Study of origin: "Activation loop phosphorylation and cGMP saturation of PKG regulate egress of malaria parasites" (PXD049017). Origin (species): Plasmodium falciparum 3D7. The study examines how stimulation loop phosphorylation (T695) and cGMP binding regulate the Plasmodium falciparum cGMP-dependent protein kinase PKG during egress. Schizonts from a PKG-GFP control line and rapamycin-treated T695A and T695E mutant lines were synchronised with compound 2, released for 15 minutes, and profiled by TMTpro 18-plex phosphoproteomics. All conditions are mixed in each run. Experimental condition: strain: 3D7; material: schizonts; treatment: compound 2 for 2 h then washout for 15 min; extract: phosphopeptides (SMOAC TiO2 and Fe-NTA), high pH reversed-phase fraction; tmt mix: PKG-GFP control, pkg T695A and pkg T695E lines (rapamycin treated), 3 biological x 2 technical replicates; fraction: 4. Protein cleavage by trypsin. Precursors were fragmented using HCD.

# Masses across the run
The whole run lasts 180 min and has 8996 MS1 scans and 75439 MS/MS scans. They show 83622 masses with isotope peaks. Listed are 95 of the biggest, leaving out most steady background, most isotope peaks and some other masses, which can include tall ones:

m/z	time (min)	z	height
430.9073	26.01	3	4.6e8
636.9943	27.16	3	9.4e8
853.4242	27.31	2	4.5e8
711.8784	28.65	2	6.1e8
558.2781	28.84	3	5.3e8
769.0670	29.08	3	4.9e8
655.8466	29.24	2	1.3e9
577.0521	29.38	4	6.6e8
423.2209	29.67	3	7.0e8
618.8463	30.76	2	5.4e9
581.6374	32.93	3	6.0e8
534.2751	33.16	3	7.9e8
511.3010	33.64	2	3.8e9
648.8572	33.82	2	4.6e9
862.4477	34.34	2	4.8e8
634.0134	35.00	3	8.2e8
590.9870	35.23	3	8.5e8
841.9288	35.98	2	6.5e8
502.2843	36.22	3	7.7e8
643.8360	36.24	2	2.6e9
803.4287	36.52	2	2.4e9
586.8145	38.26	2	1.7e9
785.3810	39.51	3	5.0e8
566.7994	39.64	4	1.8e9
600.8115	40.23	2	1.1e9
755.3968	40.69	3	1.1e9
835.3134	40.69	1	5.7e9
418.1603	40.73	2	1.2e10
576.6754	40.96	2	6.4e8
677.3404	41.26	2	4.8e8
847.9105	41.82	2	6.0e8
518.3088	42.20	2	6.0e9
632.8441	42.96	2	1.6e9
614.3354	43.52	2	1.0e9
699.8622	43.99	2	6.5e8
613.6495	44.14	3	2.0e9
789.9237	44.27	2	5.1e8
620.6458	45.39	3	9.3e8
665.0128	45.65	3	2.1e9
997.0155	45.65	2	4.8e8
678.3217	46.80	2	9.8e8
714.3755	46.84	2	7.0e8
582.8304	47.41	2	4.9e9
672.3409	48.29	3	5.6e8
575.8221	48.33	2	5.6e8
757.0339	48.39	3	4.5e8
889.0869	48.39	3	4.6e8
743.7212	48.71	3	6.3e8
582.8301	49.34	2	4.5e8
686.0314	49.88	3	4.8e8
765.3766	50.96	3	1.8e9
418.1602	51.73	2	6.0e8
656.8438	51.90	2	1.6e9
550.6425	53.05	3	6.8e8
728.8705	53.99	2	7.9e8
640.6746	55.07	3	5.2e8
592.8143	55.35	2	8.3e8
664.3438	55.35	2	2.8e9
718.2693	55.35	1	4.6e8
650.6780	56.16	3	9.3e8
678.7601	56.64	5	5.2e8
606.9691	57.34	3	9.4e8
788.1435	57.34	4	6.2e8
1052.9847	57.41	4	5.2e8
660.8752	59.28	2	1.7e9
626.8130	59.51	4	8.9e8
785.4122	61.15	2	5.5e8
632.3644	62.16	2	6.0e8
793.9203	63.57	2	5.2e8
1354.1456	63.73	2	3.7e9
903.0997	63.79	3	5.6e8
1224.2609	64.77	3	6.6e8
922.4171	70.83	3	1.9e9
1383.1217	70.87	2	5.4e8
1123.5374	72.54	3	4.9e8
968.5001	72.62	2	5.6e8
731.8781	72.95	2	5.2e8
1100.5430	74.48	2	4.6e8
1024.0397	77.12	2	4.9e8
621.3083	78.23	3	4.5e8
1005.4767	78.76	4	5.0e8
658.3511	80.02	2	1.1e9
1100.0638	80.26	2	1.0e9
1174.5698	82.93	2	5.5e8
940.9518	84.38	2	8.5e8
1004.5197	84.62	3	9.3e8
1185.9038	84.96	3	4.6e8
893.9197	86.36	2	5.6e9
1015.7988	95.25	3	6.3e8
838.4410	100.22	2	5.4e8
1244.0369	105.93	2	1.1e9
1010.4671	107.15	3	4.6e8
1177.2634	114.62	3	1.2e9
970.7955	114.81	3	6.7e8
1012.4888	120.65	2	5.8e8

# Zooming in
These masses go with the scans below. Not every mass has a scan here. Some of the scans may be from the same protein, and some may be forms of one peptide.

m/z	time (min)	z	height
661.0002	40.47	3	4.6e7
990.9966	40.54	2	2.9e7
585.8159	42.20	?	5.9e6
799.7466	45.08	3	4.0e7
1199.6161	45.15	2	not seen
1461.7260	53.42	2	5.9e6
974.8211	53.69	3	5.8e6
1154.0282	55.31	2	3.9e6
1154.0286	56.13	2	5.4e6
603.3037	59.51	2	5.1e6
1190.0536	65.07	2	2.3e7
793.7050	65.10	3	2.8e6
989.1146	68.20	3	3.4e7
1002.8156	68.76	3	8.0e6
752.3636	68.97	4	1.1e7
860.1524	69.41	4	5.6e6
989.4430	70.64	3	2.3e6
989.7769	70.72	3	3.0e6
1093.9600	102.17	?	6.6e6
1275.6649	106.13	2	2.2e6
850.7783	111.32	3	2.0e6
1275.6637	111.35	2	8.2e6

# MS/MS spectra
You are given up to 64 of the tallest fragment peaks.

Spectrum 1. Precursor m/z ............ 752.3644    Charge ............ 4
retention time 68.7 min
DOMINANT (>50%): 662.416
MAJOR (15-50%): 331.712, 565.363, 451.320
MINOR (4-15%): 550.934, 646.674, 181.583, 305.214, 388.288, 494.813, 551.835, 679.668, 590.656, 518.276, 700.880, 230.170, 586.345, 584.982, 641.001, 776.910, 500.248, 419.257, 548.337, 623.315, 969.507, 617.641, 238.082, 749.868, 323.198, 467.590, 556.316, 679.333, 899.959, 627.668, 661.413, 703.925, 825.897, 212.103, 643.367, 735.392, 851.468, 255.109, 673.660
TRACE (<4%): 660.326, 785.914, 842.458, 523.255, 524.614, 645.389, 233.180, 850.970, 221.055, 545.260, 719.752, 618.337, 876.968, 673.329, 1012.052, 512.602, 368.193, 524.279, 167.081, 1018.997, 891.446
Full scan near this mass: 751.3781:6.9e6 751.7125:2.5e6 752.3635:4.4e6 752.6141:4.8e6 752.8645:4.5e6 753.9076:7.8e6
Ions assigned: 451.320 (y1 +K[TMTpro]) | 565.363 (y2 +N) | 662.416 (y3 +P) | 331.712 (y3++) | 419.257 (b1 +[TMTpro]-N) | 556.316 (b2 +H) | 494.813 (b3++ +K[TMTpro]) | 551.835 (b4++ +N) | 749.868 (b7++ +S[Phospho]ND) | 500.248 (b7+++) | 548.337 (y2-NH3) | 645.389 (y3-NH3) | 323.198 (y3-NH3++) | 586.345 (b5-H3PO4++) | 643.367 (b6-H3PO4++) | 700.880 (b7-H3PO4++) | 891.446 (b10-H3PO4++) | 212.103 (internal PN) | 305.214 (tag ion)
Top hit: [TMTpro]-NHK[TMTpro]NS[Phospho]NDS[Phospho]TLS[Phospho]QGLPNK[TMTpro]
ID confidence: leaning, 65%
Other candidates: [TMTpro]-NHK[TMTpro]NS[Phospho]NDST[Phospho]LS[Phospho]QGLPNK[TMTpro], doubtful, 30%; [TMTpro]-NHK[TMTpro]NS[Phospho]NDS[Phospho]T[Phospho]LSQGLPNK[TMTpro], doubtful, 5%
The fragments leave the site open.
From: 1-phosphatidylinositol 4-kinase (PF3D7_0509800, Q8I406)

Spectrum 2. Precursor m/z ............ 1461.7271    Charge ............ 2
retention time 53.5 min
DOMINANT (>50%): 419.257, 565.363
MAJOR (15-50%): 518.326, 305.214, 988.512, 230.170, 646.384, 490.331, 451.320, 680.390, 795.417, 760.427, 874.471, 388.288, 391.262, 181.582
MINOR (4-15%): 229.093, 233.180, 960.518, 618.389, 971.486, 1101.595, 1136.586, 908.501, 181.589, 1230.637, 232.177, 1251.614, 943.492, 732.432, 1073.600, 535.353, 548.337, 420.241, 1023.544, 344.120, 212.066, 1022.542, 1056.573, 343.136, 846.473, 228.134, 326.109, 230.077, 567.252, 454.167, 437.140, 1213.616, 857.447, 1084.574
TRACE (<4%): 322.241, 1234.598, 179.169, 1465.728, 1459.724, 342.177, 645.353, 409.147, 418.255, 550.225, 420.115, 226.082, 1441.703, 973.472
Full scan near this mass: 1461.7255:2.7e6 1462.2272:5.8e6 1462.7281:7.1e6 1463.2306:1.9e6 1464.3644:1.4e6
Ions assigned: 451.320 (y1 +K[TMTpro]) | 565.363 (y2 +N) | 680.390 (y3 +D) | 795.417 (y4 +D) | 908.501 (y5 +I) | 1022.542 (y6 +N) | 1136.586 (y7 +N) | 1251.614 (y8 +D) | 419.257 (b1 +[TMTpro]-N) | 518.326 (b2 +V) | 646.384 (b3 +Q) | 760.427 (b4 +N) | 874.471 (b5 +N) | 988.512 (b6 +N) | 1101.595 (b7 +I) | 1230.637 (b8 +E) | 548.337 (y2-NH3) | 1234.598 (y8-NH3) | 857.447 (b5-NH3) | 971.486 (b6-NH3) | 1084.574 (b7-NH3) | 1213.616 (b8-NH3) | 1441.703 (b10-NH3) | 391.262 (a1) | 490.331 (a2) | 618.389 (a3) | 732.432 (a4) | 846.473 (a5) | 960.518 (a6) | 1073.600 (a7) | 228.134 (internal VQ) | 229.093 (internal NN) | 230.077 (internal DN) | 342.177 (internal VQN) | 343.136 (internal NNN) | 344.120 (internal DNN) | 305.214 (tag ion) | 1023.544 (y6 13C)
Top hit: [TMTpro]-NVQNNNIENNNVDNNIDDNK[TMTpro]
ID confidence: confident, 99%
Other candidates: none
From: Uncharacterized protein (PF3D7_0608900, C6KST6)

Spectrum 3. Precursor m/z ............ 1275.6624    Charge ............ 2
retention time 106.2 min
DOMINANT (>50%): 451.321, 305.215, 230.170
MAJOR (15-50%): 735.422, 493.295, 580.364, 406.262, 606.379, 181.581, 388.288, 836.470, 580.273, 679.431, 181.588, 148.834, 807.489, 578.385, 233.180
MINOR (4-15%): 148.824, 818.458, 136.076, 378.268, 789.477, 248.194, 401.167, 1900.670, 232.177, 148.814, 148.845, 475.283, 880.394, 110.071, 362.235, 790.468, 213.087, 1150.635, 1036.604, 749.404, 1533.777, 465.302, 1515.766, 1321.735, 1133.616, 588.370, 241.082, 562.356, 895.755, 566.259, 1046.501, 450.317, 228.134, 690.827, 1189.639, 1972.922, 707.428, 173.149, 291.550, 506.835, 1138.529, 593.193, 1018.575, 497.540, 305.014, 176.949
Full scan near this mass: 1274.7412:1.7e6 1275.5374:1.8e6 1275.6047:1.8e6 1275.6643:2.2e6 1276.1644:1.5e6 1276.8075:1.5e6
Ions assigned: 451.321 (y1 +K[TMTpro]) | 580.364 (y2 +E) | 679.431 (y3 +V) | 807.489 (y4 +Q) | 1150.635 (y7 +DDI) | 406.262 (b1 +[TMTpro]-T) | 493.295 (b2 +S) | 606.379 (b3 +I) | 735.422 (b4 +E) | 836.470 (b5 +T) | 562.356 (y2-H2O) | 789.477 (y4-H2O) | 790.468 (y4-NH3) | 475.283 (b2-H2O) | 588.370 (b3-H2O) | 818.458 (b5-H2O) | 1018.575 (b7-H3PO4) | 1189.639 (b9-H3PO4) | 378.268 (a1) | 465.302 (a2) | 578.385 (a3) | 707.428 (a4) | 228.134 (internal QV) | 401.167 (internal GIDD) | 305.215 (tag ion)
Top hit: [TMTpro]-TSIETIS[Phospho]NGIDDIQVEK[TMTpro]
ID confidence: leaning, 80%
Other candidates: [TMTpro]-TSIET[Phospho]ISNGIDDIQVEK[TMTpro], doubtful, 15%
The fragments leave the site open.
From: 1-phosphatidylinositol 4-kinase (PF3D7_0509800, Q8I406)

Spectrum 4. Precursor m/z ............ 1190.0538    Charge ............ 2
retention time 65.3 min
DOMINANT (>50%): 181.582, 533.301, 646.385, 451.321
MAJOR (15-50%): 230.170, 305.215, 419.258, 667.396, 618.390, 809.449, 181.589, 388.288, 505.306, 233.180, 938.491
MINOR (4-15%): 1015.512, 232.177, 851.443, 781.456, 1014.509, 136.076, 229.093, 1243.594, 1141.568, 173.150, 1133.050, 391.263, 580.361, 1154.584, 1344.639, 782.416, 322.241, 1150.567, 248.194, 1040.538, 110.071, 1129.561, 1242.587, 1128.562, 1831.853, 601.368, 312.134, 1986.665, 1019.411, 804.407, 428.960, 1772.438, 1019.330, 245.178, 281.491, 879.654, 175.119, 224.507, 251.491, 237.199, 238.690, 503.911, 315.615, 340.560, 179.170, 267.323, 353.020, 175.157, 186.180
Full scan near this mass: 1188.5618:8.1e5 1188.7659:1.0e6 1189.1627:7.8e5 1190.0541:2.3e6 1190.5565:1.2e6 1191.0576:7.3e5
Ions assigned: 451.321 (y1 +K[TMTpro]) | 580.361 (y2 +E) | 667.396 (y3 +S) | 782.416 (y4 +D) | 419.258 (b1 +[TMTpro]-N) | 533.301 (b2 +N) | 646.385 (b3 +I) | 809.449 (b4 +Y) | 938.491 (b5 +E) | 851.443 (y5-H3PO4) | 1014.509 (y6-H3PO4) | 1242.587 (y8-H3PO4) | 391.263 (a1) | 505.306 (a2) | 618.390 (a3) | 781.456 (a4) | 229.093 (internal NN) | 136.076 (immonium Y) | 305.215 (tag ion)
Top hit: [TMTpro]-NNIYETNNYS[Phospho]DSEK[TMTpro]
ID confidence: confident, 99%
Other candidates: none
From: 1-phosphatidylinositol 4-kinase (PF3D7_0509800, Q8I406)

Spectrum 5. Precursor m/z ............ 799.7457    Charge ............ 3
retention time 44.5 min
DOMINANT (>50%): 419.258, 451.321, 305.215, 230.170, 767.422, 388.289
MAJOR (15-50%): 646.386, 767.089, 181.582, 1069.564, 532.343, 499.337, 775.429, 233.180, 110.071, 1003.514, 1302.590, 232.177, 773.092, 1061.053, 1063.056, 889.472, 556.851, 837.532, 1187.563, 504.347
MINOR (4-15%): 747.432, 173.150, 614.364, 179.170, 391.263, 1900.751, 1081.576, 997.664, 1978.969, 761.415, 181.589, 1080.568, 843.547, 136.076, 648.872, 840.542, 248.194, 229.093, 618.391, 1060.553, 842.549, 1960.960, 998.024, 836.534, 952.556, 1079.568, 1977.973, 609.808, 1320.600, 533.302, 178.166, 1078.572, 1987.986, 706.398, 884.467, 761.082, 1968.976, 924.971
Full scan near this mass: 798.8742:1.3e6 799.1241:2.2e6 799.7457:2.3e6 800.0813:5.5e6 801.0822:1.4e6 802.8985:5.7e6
Ions assigned: 451.321 (y1 +K[TMTpro]) | 997.664 (y3 +NK[TMTpro]) | 499.337 (y3++) | 556.851 (y4++ +D) | 614.364 (y5++ +D) | 1978.969 (y11) | 419.258 (b1 +[TMTpro]-N) | 532.343 (b2 +L) | 646.386 (b3 +N) | 775.429 (b4 +E) | 889.472 (b5 +N) | 1003.514 (b6 +N) | 648.872 (y6-H3PO4++) | 884.467 (y10-H3PO4++) | 1960.960 (y11-H2O) | 1187.563 (b8-H3PO4) | 1302.590 (b9-H3PO4) | 924.971 (b11-H3PO4++) | 391.263 (a1) | 504.347 (a2) | 618.391 (a3) | 747.432 (a4) | 767.089 (prec-H3PO4+++) | 229.093 (internal NN) | 305.215 (tag ion) | 767.422 (prec-H3PO4+++ 13C)
Top hit: [TMTpro]-NLNENNS[Phospho]DDNK[TMTpro]K[TMTpro]
ID confidence: confident, 99%
Other candidates: none
From: 1-phosphatidylinositol 4-kinase (PF3D7_0509800, Q8I406)

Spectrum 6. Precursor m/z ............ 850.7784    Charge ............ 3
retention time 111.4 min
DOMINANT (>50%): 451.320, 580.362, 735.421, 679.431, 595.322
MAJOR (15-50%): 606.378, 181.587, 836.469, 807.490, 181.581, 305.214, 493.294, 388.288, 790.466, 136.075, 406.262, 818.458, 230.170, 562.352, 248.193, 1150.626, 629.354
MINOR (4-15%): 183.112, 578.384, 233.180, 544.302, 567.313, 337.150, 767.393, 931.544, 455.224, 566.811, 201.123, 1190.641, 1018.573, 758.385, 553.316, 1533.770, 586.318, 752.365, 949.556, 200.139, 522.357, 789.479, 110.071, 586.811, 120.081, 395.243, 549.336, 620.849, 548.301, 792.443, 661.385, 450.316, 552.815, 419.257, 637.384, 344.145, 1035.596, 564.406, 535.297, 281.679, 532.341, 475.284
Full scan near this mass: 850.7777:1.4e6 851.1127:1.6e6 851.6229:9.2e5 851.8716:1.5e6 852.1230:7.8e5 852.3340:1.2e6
Ions assigned: 451.320 (y1 +K[TMTpro]) | 580.362 (y2 +E) | 679.431 (y3 +V) | 807.490 (y4 +Q) | 1035.596 (y6 +DI) | 1150.626 (y7 +D) | 406.262 (b1 +[TMTpro]-T) | 493.294 (b2 +S) | 606.378 (b3 +I) | 735.421 (b4 +E) | 836.469 (b5 +T) | 949.556 (b6 +I) | 562.352 (y2-H2O) | 281.679 (y2-H2O++) | 789.479 (y4-H2O) | 790.466 (y4-NH3) | 395.243 (y4-H2O++) | 566.811 (y7-H2O++) | 475.284 (b2-H2O) | 818.458 (b5-H2O) | 931.544 (b6-H2O) | 1018.573 (b7-H3PO4) | 578.384 (a3) | 183.112 (internal SI-H2O) | 201.123 (internal SI) | 344.145 (internal IDD) | 305.214 (tag ion) | 567.313 (y7-H2O++ 13C)
Top hit: [TMTpro]-TSIETIS[Phospho]NGIDDIQVEK[TMTpro]
ID confidence: confident, 99%
Other candidates: none
From: 1-phosphatidylinositol 4-kinase (PF3D7_0509800, Q8I406)

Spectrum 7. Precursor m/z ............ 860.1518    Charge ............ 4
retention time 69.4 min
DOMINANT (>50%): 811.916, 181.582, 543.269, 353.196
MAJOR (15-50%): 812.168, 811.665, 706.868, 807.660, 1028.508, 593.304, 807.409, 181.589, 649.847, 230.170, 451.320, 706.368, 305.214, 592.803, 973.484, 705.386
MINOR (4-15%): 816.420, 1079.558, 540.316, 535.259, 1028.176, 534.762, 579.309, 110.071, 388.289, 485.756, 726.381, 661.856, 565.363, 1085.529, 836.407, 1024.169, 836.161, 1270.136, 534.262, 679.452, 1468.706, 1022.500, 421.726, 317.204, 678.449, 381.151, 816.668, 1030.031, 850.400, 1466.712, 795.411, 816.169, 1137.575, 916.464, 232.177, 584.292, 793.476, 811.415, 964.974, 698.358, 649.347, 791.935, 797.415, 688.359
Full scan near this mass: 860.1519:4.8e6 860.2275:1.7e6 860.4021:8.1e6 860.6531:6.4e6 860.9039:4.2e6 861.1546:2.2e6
Ions assigned: 451.320 (y1 +K[TMTpro]) | 565.363 (y2 +N) | 678.449 (y3 +I) | 793.476 (y4 +D) | 705.386 (b3 +[TMTpro]-RED) | 353.196 (b3++) | 421.726 (b4++ +H) | 485.756 (b5++ +Q) | 1085.529 (b6 +D) | 543.269 (b6++) | 592.803 (b7++ +V) | 649.347 (b8++ +I) | 706.368 (b9++ +N) | 688.359 (b3-NH3) | 534.262 (b6-H2O++) | 584.292 (b7-NH3++) | 797.415 (b11-H3PO4++) | 381.151 (internal DHQ) | 110.071 (immonium H) | 305.214 (tag ion) | 593.304 (b7++ 13C)
Top hit: [TMTpro]-REDHQDVINIS[Phospho]S[Phospho]EENEERDINK[TMTpro]
ID confidence: confident, 99%
Other candidates: none
From: 1-phosphatidylinositol 4-kinase (PF3D7_0509800, Q8I406)

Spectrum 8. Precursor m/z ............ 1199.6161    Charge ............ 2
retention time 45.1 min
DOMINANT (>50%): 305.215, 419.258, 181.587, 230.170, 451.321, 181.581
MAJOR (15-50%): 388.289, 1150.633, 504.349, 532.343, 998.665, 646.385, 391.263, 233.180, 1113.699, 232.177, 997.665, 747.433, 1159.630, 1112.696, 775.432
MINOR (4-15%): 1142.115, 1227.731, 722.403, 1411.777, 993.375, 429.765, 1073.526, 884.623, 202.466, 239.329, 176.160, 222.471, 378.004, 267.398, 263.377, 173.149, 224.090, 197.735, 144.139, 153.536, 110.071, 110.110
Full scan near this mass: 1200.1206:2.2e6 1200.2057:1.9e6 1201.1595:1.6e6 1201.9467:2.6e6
Ions assigned: 451.321 (y1 +K[TMTpro]) | 997.665 (y3 +NK[TMTpro]) | 1112.696 (y4 +D) | 1227.731 (y5 +D) | 419.258 (b1 +[TMTpro]-N) | 532.343 (b2 +L) | 646.385 (b3 +N) | 775.432 (b4 +E) | 391.263 (a1) | 504.349 (a2) | 747.433 (a4) | 305.215 (tag ion) | 998.665 (y3 13C) | 1113.699 (y4 13C)
Top hit: [TMTpro]-NLNENNS[Phospho]DDNK[TMTpro]K[TMTpro] at M+1
ID confidence: confident, 98%
Other candidates: none
From: 1-phosphatidylinositol 4-kinase (PF3D7_0509800, Q8I406)

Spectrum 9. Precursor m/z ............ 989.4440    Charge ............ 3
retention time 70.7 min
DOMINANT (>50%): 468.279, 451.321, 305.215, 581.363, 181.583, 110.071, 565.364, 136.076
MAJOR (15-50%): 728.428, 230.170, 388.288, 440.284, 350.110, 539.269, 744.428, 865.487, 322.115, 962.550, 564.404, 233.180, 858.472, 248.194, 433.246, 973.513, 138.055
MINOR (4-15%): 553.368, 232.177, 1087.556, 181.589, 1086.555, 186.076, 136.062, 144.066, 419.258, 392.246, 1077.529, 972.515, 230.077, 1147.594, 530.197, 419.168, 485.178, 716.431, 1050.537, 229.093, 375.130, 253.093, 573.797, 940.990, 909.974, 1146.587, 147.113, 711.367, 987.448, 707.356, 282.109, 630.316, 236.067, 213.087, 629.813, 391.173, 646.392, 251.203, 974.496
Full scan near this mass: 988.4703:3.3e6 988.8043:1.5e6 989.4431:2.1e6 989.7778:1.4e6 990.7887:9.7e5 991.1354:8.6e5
Ions assigned: 451.321 (y1 +K[TMTpro]) | 565.364 (y2 +N) | 728.428 (y3 +Y) | 865.487 (y4 +H) | 433.246 (y4++) | 468.279 (b1 +[TMTpro]-Y) | 581.363 (b2 +I) | 744.428 (b3 +Y) | 858.472 (b4 +N) | 972.515 (b5 +N) | 1086.555 (b6 +N) | 1146.587 (y7-H3PO4) | 573.797 (y7-H3PO4++) | 440.284 (a1) | 553.368 (a2) | 716.431 (a3) | 229.093 (internal NN) | 230.077 (internal ND) | 253.093 (internal DH) | 530.197 (internal DHYN) | 110.071 (immonium H) | 136.076 (immonium Y) | 305.215 (tag ion) | 973.513 (b5 13C) | 1087.556 (b6 13C) | 1147.594 (y7-H3PO4 13C)
Top hit: [TMTpro]-YIYNNNYNNDEPS[Phospho]DHYNK[TMTpro] at M+1
ID confidence: fairly confident, 95%
Other candidates: none
From: Uncharacterized protein (PF3D7_0608900, C6KST6)

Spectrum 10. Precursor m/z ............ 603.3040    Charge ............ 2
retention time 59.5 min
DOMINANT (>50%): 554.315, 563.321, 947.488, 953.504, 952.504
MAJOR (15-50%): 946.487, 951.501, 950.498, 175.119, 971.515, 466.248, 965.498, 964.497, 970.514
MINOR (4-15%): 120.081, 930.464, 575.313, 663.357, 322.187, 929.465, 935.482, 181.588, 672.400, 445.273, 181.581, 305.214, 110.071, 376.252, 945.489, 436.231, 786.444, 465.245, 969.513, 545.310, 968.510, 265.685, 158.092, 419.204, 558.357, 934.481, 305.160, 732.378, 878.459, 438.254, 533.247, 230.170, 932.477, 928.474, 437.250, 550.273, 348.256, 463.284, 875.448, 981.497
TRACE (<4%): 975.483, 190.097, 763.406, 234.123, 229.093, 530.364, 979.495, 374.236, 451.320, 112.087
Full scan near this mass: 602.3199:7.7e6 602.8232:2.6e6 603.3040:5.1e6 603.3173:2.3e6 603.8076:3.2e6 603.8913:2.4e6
Ions assigned: 175.119 (y1 +R) | 322.187 (y2 +F) | 436.231 (y3 +N) | 550.273 (y4 +N) | 663.357 (y5 +I) | 376.252 (b1 +[TMTpro]-A) | 158.092 (y1-NH3) | 305.160 (y2-NH3) | 419.204 (y3-NH3) | 533.247 (y4-NH3) | 732.378 (y6-H3PO4) | 445.273 (b2-H3PO4) | 558.357 (b3-H3PO4) | 672.400 (b4-H3PO4) | 786.444 (b5-H3PO4) | 348.256 (a1) | 554.315 (prec-H3PO4++) | 112.087 (immonium R-NH3) | 120.081 (immonium F) | 305.214 (tag ion)
Top hit: [TMTpro]-AS[Phospho]INNFR
ID confidence: leaning, 65%
Other candidates: [TMTpro]-AS[Phospho]LNNFR, doubtful, 35%
Leucine and isoleucine cannot be told apart here.
From: 1-phosphatidylinositol 4-kinase (PF3D7_0509800, Q8I406)

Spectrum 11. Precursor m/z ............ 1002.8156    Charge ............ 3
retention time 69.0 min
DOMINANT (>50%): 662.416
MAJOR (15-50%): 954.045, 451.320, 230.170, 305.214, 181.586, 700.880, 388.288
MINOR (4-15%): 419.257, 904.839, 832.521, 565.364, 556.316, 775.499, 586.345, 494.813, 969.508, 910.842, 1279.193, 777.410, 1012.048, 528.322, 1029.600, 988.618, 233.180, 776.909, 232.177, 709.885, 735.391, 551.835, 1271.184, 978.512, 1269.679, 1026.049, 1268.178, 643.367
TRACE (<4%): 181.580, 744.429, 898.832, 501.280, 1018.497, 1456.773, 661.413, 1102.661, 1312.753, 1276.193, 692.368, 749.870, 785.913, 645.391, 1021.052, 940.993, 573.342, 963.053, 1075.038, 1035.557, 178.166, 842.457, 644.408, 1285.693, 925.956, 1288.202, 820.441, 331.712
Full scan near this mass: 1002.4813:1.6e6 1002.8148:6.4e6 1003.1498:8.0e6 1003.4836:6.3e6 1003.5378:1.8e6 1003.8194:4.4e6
Ions assigned: 451.320 (y1 +K[TMTpro]) | 565.364 (y2 +N) | 662.416 (y3 +P) | 331.712 (y3++) | 775.499 (y4 +L) | 832.521 (y5 +G) | 419.257 (b1 +[TMTpro]-N) | 556.316 (b2 +H) | 988.618 (b3 +K[TMTpro]) | 494.813 (b3++) | 1102.661 (b4 +N) | 551.835 (b4++) | 749.870 (b7++ +S[Phospho]ND) | 644.408 (y3-H2O) | 645.391 (y3-NH3) | 1029.600 (y7-H3PO4) | 586.345 (b5-H3PO4++) | 643.367 (b6-H3PO4++) | 700.880 (b7-H3PO4++) | 528.322 (a2) | 305.214 (tag ion)
Top hit: [TMTpro]-NHK[TMTpro]NS[Phospho]NDS[Phospho]TLS[Phospho]QGLPNK[TMTpro]
ID confidence: leaning, 65%
Other candidates: [TMTpro]-NHK[TMTpro]NS[Phospho]NDST[Phospho]LS[Phospho]QGLPNK[TMTpro], doubtful, 30%; [TMTpro]-NHK[TMTpro]NS[Phospho]NDS[Phospho]T[Phospho]LSQGLPNK[TMTpro], doubtful, 5%
The fragments leave the site open.
From: 1-phosphatidylinositol 4-kinase (PF3D7_0509800, Q8I406)

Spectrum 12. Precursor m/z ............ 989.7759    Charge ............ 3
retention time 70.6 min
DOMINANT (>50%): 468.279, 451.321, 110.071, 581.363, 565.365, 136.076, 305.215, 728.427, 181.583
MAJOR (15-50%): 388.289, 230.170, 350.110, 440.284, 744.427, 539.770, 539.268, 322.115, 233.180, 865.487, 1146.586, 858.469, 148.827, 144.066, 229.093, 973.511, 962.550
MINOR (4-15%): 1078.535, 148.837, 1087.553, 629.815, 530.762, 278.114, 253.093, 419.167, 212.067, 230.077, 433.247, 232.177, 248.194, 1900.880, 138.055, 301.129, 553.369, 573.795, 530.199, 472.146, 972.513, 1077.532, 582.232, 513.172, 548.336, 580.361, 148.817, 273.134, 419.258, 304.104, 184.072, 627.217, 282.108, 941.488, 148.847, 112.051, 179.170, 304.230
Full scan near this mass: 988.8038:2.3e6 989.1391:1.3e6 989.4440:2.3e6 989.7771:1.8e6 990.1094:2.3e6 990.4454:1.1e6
Ions assigned: 451.321 (y1 +K[TMTpro]) | 565.365 (y2 +N) | 728.427 (y3 +Y) | 865.487 (y4 +H) | 433.247 (y4++) | 468.279 (b1 +[TMTpro]-Y) | 581.363 (b2 +I) | 744.427 (b3 +Y) | 858.469 (b4 +N) | 972.513 (b5 +N) | 548.336 (y2-NH3) | 1146.586 (y7-H3PO4) | 573.795 (y7-H3PO4++) | 440.284 (a1) | 553.369 (a2) | 229.093 (internal NN) | 230.077 (internal ND) | 253.093 (internal DH) | 273.134 (internal HY-CO) | 278.114 (internal YN) | 301.129 (internal HY) | 530.199 (internal DHYN) | 110.071 (immonium H) | 136.076 (immonium Y) | 305.215 (tag ion) | 973.511 (b5 13C)
Top hit: [TMTpro]-YIYNNNYNNDEPS[Phospho]DHYNK[TMTpro] at M+2
ID confidence: tentative, 40%
Other candidates: [TMTpro]-YIYNNN[Deamidated]Y[Phospho]NNDEPSDHYNK[TMTpro] at M+1, doubtful, 25%; [TMTpro]-YIYNN[Deamidated]NY[Phospho]NNDEPSDHYNK[TMTpro] at M+1, doubtful, 15%
From: Uncharacterized protein (PF3D7_0608900, C6KST6)

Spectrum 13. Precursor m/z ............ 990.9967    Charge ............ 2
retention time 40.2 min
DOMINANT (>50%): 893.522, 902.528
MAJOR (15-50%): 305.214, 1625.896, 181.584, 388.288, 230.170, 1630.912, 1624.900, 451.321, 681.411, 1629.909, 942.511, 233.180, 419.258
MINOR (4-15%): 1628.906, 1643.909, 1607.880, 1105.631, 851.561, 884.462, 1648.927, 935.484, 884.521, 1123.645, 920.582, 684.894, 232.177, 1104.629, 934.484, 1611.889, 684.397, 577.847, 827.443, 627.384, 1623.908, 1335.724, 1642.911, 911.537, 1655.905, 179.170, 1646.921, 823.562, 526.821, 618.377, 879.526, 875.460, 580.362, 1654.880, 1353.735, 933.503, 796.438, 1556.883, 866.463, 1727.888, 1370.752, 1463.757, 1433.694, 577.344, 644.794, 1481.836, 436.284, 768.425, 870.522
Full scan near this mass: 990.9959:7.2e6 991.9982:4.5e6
Ions assigned: 451.321 (y1 +K[TMTpro]) | 580.362 (y2 +E) | 681.411 (y3 +T) | 796.438 (y4 +D) | 419.258 (b1 +[TMTpro]-N) | 851.561 (b2 +K[TMTpro]) | 920.582 (b3-H3PO4) | 823.562 (a2) | 305.214 (tag ion)
Top hit: [TMTpro]-NK[TMTpro]S[Phospho]S[Phospho]DTEK[TMTpro]
ID confidence: fairly confident, 90%
Other candidates: none
From: 1-phosphatidylinositol 4-kinase (PF3D7_0509800, Q8I406)

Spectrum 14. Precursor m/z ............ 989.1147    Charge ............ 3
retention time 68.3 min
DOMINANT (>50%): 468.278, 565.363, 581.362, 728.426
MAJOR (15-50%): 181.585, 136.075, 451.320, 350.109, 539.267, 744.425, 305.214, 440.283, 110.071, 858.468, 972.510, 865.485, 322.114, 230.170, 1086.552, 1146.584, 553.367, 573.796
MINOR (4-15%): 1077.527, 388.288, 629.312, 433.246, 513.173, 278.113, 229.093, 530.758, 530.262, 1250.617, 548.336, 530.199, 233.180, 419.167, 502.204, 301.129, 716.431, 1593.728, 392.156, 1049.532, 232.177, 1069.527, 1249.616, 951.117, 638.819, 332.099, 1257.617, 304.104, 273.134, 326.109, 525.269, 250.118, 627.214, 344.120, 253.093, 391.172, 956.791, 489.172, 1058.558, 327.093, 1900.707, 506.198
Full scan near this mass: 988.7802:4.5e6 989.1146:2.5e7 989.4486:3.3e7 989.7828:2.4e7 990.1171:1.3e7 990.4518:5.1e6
Ions assigned: 451.320 (y1 +K[TMTpro]) | 565.363 (y2 +N) | 728.426 (y3 +Y) | 865.485 (y4 +H) | 433.246 (y4++) | 468.278 (b1 +[TMTpro]-Y) | 581.362 (b2 +I) | 744.425 (b3 +Y) | 858.468 (b4 +N) | 972.510 (b5 +N) | 1086.552 (b6 +N) | 1249.616 (b7 +Y) | 548.336 (y2-NH3) | 1049.532 (y6-H3PO4) | 525.269 (y6-H3PO4++) | 1146.584 (y7-H3PO4) | 573.796 (y7-H3PO4++) | 1069.527 (b6-NH3) | 440.283 (a1) | 553.367 (a2) | 716.431 (a3) | 1058.558 (a6) | 229.093 (internal NN) | 250.118 (internal YN-CO) | 253.093 (internal DH) | 273.134 (internal HY-CO) | 278.113 (internal YN) | 301.129 (internal HY) | 344.120 (internal NND) | 392.156 (internal YNN) | 506.198 (internal YNNN) | 530.199 (internal DHYN) | 110.071 (immonium H) | 136.075 (immonium Y) | 305.214 (tag ion) | 1250.617 (b7 13C)
Top hit: [TMTpro]-YIYNNNYNNDEPS[Phospho]DHYNK[TMTpro]
ID confidence: confident, 99%
Other candidates: none
From: Uncharacterized protein (PF3D7_0608900, C6KST6)

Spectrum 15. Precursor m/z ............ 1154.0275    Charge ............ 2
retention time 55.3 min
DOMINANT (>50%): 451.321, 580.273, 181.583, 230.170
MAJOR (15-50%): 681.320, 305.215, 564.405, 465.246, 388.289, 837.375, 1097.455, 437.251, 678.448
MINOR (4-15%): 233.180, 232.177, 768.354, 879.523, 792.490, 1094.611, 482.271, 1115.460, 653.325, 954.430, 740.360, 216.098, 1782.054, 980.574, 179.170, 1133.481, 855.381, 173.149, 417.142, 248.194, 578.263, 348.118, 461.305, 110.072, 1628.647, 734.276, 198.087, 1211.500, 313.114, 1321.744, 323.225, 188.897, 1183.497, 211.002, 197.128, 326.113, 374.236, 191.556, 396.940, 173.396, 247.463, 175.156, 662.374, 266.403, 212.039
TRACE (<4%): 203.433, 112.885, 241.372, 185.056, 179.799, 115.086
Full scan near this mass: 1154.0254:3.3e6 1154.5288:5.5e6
Ions assigned: 451.321 (y1 +K[TMTpro]) | 564.405 (y2 +I) | 678.448 (y3 +N) | 792.490 (y4 +N) | 879.523 (y5 +S) | 980.574 (y6 +T) | 1094.611 (y7 +N) | 465.246 (b1 +[TMTpro]-C[Carbamidomethyl]) | 580.273 (b2 +D) | 681.320 (b3 +T) | 768.354 (b4 +S) | 837.375 (b5-H3PO4) | 1115.460 (b7-H3PO4) | 437.251 (a1) | 653.325 (a3) | 740.360 (a4) | 198.087 (internal NT-H2O) | 216.098 (internal NT) | 305.215 (tag ion)
Top hit: [TMTpro]-C[Carbamidomethyl]DTSS[Phospho]YDNTSNNIK[TMTpro]
ID confidence: fairly confident, 85%
Other candidates: [TMTpro]-C[Carbamidomethyl]DTSSY[Phospho]DNTSNNIK[TMTpro], doubtful, 10%
The fragments leave the site open.
From: 1-phosphatidylinositol 4-kinase (PF3D7_0509800, Q8I406)

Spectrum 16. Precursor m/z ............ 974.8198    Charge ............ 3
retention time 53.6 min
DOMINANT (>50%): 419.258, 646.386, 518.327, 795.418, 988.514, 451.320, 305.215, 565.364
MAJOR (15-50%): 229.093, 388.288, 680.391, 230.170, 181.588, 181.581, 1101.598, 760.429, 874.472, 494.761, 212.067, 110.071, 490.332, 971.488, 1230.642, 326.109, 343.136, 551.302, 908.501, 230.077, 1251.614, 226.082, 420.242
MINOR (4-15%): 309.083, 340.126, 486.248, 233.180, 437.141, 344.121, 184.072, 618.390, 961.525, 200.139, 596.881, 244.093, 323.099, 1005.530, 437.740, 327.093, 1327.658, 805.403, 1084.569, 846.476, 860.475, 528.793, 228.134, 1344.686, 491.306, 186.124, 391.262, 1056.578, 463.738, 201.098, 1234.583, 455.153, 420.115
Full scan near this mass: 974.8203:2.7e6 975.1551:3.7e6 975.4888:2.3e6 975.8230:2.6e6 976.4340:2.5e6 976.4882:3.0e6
Same neutral mass as scan 2, at another charge and at about the same time. Recurring here: that scan's b7, b8, y1, y2, y3, y4, y5 and y8.
Ions assigned: 451.320 (y1 +K[TMTpro]) | 565.364 (y2 +N) | 680.391 (y3 +D) | 795.418 (y4 +D) | 908.501 (y5 +I) | 1251.614 (y8 +DNN) | 419.258 (b1 +[TMTpro]-N) | 518.327 (b2 +V) | 646.386 (b3 +Q) | 760.429 (b4 +N) | 874.472 (b5 +N) | 988.514 (b6 +N) | 1101.598 (b7 +I) | 1230.642 (b8 +E) | 1344.686 (b9 +N) | 1234.583 (y8-NH3) | 971.488 (b6-NH3) | 1084.569 (b7-NH3) | 1327.658 (b9-NH3) | 391.262 (a1) | 490.332 (a2) | 618.390 (a3) | 846.476 (a5) | 200.139 (internal VQ-CO) | 201.098 (internal NN-CO) | 226.082 (internal EN-H2O) | 228.134 (internal VQ) | 229.093 (internal NN) | 230.077 (internal DN) | 244.093 (internal EN) | 343.136 (internal NNN) | 344.121 (internal DNN) | 305.215 (tag ion)
Top hit: [TMTpro]-NVQNNNIENNNVDNNIDDNK[TMTpro]
ID confidence: confident, 99%
Other candidates: none
From: Uncharacterized protein (PF3D7_0608900, C6KST6)

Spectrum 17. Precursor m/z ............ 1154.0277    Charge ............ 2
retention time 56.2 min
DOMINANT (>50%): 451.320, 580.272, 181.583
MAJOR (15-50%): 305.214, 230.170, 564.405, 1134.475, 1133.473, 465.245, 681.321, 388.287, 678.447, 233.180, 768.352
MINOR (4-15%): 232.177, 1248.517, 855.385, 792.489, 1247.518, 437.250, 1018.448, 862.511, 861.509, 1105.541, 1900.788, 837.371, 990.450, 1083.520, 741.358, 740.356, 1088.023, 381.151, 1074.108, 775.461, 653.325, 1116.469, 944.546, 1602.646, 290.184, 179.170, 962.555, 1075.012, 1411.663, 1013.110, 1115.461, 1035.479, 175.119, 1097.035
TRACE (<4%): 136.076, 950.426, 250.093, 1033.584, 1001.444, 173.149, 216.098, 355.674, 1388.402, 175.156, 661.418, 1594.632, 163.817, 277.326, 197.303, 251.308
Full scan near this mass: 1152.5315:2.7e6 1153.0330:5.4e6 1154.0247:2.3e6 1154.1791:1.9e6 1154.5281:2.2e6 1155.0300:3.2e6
The same precursor as scan 15. A modification may sit on another residue here, which would move the fragments between the two sites. Shared peaks include that scan's b1, b2, b3, b4, y1, y2, y3 and y4.
Ions assigned: 451.320 (y1 +K[TMTpro]) | 564.405 (y2 +I) | 678.447 (y3 +N) | 792.489 (y4 +N) | 465.245 (b1 +[TMTpro]-C[Carbamidomethyl]) | 580.272 (b2 +D) | 681.321 (b3 +T) | 768.352 (b4 +S) | 855.385 (b5 +S) | 1018.448 (b6 +Y) | 1133.473 (b7 +D) | 1247.518 (b8 +N) | 661.418 (y3-NH3) | 775.461 (y4-NH3) | 861.509 (y5-H3PO4) | 962.555 (y6-H3PO4) | 837.371 (b5-H2O) | 1115.461 (b7-H2O) | 437.250 (a1) | 653.325 (a3) | 740.356 (a4) | 990.450 (a6) | 216.098 (internal NT) | 136.076 (immonium Y) | 305.214 (tag ion) | 862.511 (y5-H3PO4 13C) | 1116.469 (b7-H2O 13C) | 1134.475 (b7 13C) | 1248.517 (b8 13C)
Top hit: [TMTpro]-C[Carbamidomethyl]DTSSYDNTS[Phospho]NNIK[TMTpro]
ID confidence: fairly confident, 95%
Other candidates: none
From: 1-phosphatidylinositol 4-kinase (PF3D7_0509800, Q8I406)

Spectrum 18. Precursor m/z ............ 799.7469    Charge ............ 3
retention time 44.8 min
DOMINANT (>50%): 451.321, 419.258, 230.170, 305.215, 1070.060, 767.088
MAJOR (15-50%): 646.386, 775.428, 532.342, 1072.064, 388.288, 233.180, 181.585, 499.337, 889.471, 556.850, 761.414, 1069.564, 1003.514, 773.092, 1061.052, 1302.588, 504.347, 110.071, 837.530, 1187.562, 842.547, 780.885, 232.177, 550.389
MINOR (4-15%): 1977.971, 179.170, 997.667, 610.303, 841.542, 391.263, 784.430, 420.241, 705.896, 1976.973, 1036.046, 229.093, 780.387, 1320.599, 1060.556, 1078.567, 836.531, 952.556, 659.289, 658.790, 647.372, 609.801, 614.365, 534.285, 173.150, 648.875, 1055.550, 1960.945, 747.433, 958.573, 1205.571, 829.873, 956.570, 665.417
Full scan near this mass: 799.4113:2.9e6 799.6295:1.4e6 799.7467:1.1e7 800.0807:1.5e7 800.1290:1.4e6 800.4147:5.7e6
The same precursor as scan 5 and at about the same time. Shared peaks include that scan's b4, b5, b6, y1, y3, y3++, y4++ and y5++.
Ions assigned: 451.321 (y1 +K[TMTpro]) | 997.667 (y3 +NK[TMTpro]) | 499.337 (y3++) | 556.850 (y4++ +D) | 614.365 (y5++ +D) | 419.258 (b1 +[TMTpro]-N) | 532.342 (b2 +L) | 646.386 (b3 +N) | 775.428 (b4 +E) | 889.471 (b5 +N) | 1003.514 (b6 +N) | 648.875 (y6-H3PO4++) | 705.896 (y7-H3PO4++) | 1187.562 (b8-H3PO4) | 1302.588 (b9-H3PO4) | 391.263 (a1) | 504.347 (a2) | 747.433 (a4) | 767.088 (prec-H3PO4+++) | 229.093 (internal NN) | 305.215 (tag ion)
Top hit: [TMTpro]-NLNENNS[Phospho]DDNK[TMTpro]K[TMTpro]
ID confidence: confident, 99%
Other candidates: none
From: 1-phosphatidylinositol 4-kinase (PF3D7_0509800, Q8I406)

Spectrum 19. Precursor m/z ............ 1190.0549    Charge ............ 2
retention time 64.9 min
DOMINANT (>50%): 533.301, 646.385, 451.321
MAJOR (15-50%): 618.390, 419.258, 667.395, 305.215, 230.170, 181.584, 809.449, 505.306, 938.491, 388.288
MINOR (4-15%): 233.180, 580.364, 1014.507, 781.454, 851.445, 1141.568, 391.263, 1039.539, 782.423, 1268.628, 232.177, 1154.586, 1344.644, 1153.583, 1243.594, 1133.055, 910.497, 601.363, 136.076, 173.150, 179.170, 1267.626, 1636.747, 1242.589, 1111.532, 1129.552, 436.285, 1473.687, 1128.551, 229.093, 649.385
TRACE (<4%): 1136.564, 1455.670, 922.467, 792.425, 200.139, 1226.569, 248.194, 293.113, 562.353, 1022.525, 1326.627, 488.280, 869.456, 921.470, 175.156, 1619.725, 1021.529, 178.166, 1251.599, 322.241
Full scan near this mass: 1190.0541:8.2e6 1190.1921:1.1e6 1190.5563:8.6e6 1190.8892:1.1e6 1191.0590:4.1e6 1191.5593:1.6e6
The same precursor as scan 4 and at about the same time. The peaks in common include that scan's b2, b3, b4, b5, y1, y2, y3 and y4.
Ions assigned: 451.321 (y1 +K[TMTpro]) | 580.364 (y2 +E) | 667.395 (y3 +S) | 782.423 (y4 +D) | 419.258 (b1 +[TMTpro]-N) | 533.301 (b2 +N) | 646.385 (b3 +I) | 809.449 (b4 +Y) | 938.491 (b5 +E) | 1039.539 (b6 +T) | 1153.583 (b7 +N) | 1267.626 (b8 +N) | 562.353 (y2-H2O) | 649.385 (y3-H2O) | 851.445 (y5-H3PO4) | 1014.507 (y6-H3PO4) | 1128.551 (y7-H3PO4) | 1242.589 (y8-H3PO4) | 792.425 (b4-NH3) | 921.470 (b5-NH3) | 1021.529 (b6-H2O) | 1136.564 (b7-NH3) | 391.263 (a1) | 505.306 (a2) | 618.390 (a3) | 781.454 (a4) | 910.497 (a5) | 229.093 (internal NN) | 293.113 (internal YE) | 136.076 (immonium Y) | 305.215 (tag ion) | 1022.525 (b6-H2O 13C) | 1129.552 (y7-H3PO4 13C) | 1154.586 (b7 13C) | 1243.594 (y8-H3PO4 13C)
Top hit: [TMTpro]-NNIYETNNYS[Phospho]DSEK[TMTpro]
ID confidence: confident, 99%
Other candidates: none
From: 1-phosphatidylinositol 4-kinase (PF3D7_0509800, Q8I406)

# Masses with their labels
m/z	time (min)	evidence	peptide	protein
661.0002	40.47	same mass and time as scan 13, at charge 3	[TMTpro]-NK[TMTpro]S[Phospho]S[Phospho]DTEK[TMTpro]	1-phosphatidylinositol 4-kinase (Q8I406)
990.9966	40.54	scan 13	[TMTpro]-NK[TMTpro]S[Phospho]S[Phospho]DTEK[TMTpro]	1-phosphatidylinositol 4-kinase (Q8I406)
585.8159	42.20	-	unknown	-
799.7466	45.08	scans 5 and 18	[TMTpro]-NLNENNS[Phospho]DDNK[TMTpro]K[TMTpro]	1-phosphatidylinositol 4-kinase (Q8I406)
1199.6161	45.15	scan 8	[TMTpro]-NLNENNS[Phospho]DDNK[TMTpro]K[TMTpro] at M+1	1-phosphatidylinositol 4-kinase (Q8I406)
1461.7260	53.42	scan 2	[TMTpro]-NVQNNNIENNNVDNNIDDNK[TMTpro]	Uncharacterized protein (C6KST6)
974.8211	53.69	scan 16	[TMTpro]-NVQNNNIENNNVDNNIDDNK[TMTpro]	Uncharacterized protein (C6KST6)
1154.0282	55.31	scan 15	[TMTpro]-C[Carbamidomethyl]DTSS[Phospho]YDNTSNNIK[TMTpro] (site uncertain)	1-phosphatidylinositol 4-kinase (Q8I406)
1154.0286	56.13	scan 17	[TMTpro]-C[Carbamidomethyl]DTSSYDNTS[Phospho]NNIK[TMTpro]	1-phosphatidylinositol 4-kinase (Q8I406)
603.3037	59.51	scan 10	[TMTpro]-AS[Phospho]INNFR (I or L uncertain)	1-phosphatidylinositol 4-kinase (Q8I406)
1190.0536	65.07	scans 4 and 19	[TMTpro]-NNIYETNNYS[Phospho]DSEK[TMTpro]	1-phosphatidylinositol 4-kinase (Q8I406)
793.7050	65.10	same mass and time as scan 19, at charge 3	[TMTpro]-NNIYETNNYS[Phospho]DSEK[TMTpro]	1-phosphatidylinositol 4-kinase (Q8I406)
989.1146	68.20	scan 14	[TMTpro]-YIYNNNYNNDEPS[Phospho]DHYNK[TMTpro]	Uncharacterized protein (C6KST6)
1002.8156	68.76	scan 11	[TMTpro]-NHK[TMTpro]NS[Phospho]NDS[Phospho]TLS[Phospho]QGLPNK[TMTpro] (site uncertain)	1-phosphatidylinositol 4-kinase (Q8I406)
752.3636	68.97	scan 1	[TMTpro]-NHK[TMTpro]NS[Phospho]NDS[Phospho]TLS[Phospho]QGLPNK[TMTpro] (site uncertain)	1-phosphatidylinositol 4-kinase (Q8I406)
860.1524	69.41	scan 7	[TMTpro]-REDHQDVINIS[Phospho]S[Phospho]EENEERDINK[TMTpro]	1-phosphatidylinositol 4-kinase (Q8I406)
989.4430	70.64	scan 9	[TMTpro]-YIYNNNYNNDEPS[Phospho]DHYNK[TMTpro] at M+1	Uncharacterized protein (C6KST6)
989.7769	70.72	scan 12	[TMTpro]-YIYNNNYNNDEPS[Phospho]DHYNK[TMTpro] at M+2 (modification uncertain)	Uncharacterized protein (C6KST6)
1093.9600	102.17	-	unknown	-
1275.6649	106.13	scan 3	[TMTpro]-TSIETIS[Phospho]NGIDDIQVEK[TMTpro] (site uncertain)	1-phosphatidylinositol 4-kinase (Q8I406)
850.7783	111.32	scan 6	[TMTpro]-TSIETIS[Phospho]NGIDDIQVEK[TMTpro]	1-phosphatidylinositol 4-kinase (Q8I406)
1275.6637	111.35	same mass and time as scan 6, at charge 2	[TMTpro]-TSIETIS[Phospho]NGIDDIQVEK[TMTpro]	1-phosphatidylinositol 4-kinase (Q8I406)

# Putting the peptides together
- Scans 1, 3, 4, 5, 6, 7, 8, 10, 11, 13, 15, 17, 18 and 19: 8 peptides of 1-phosphatidylinositol 4-kinase (PF3D7_0509800, Q8I406). These scans cover residues 81-92, 337-358, 568-584, 596-617, 1135-1165 and 1538-1544 of its 1559 residues.
- Scans 2, 9, 12, 14 and 16: 2 peptides of Uncharacterized protein (PF3D7_0608900, C6KST6). These scans cover residues 124-143 and 597-614 of its 995 residues.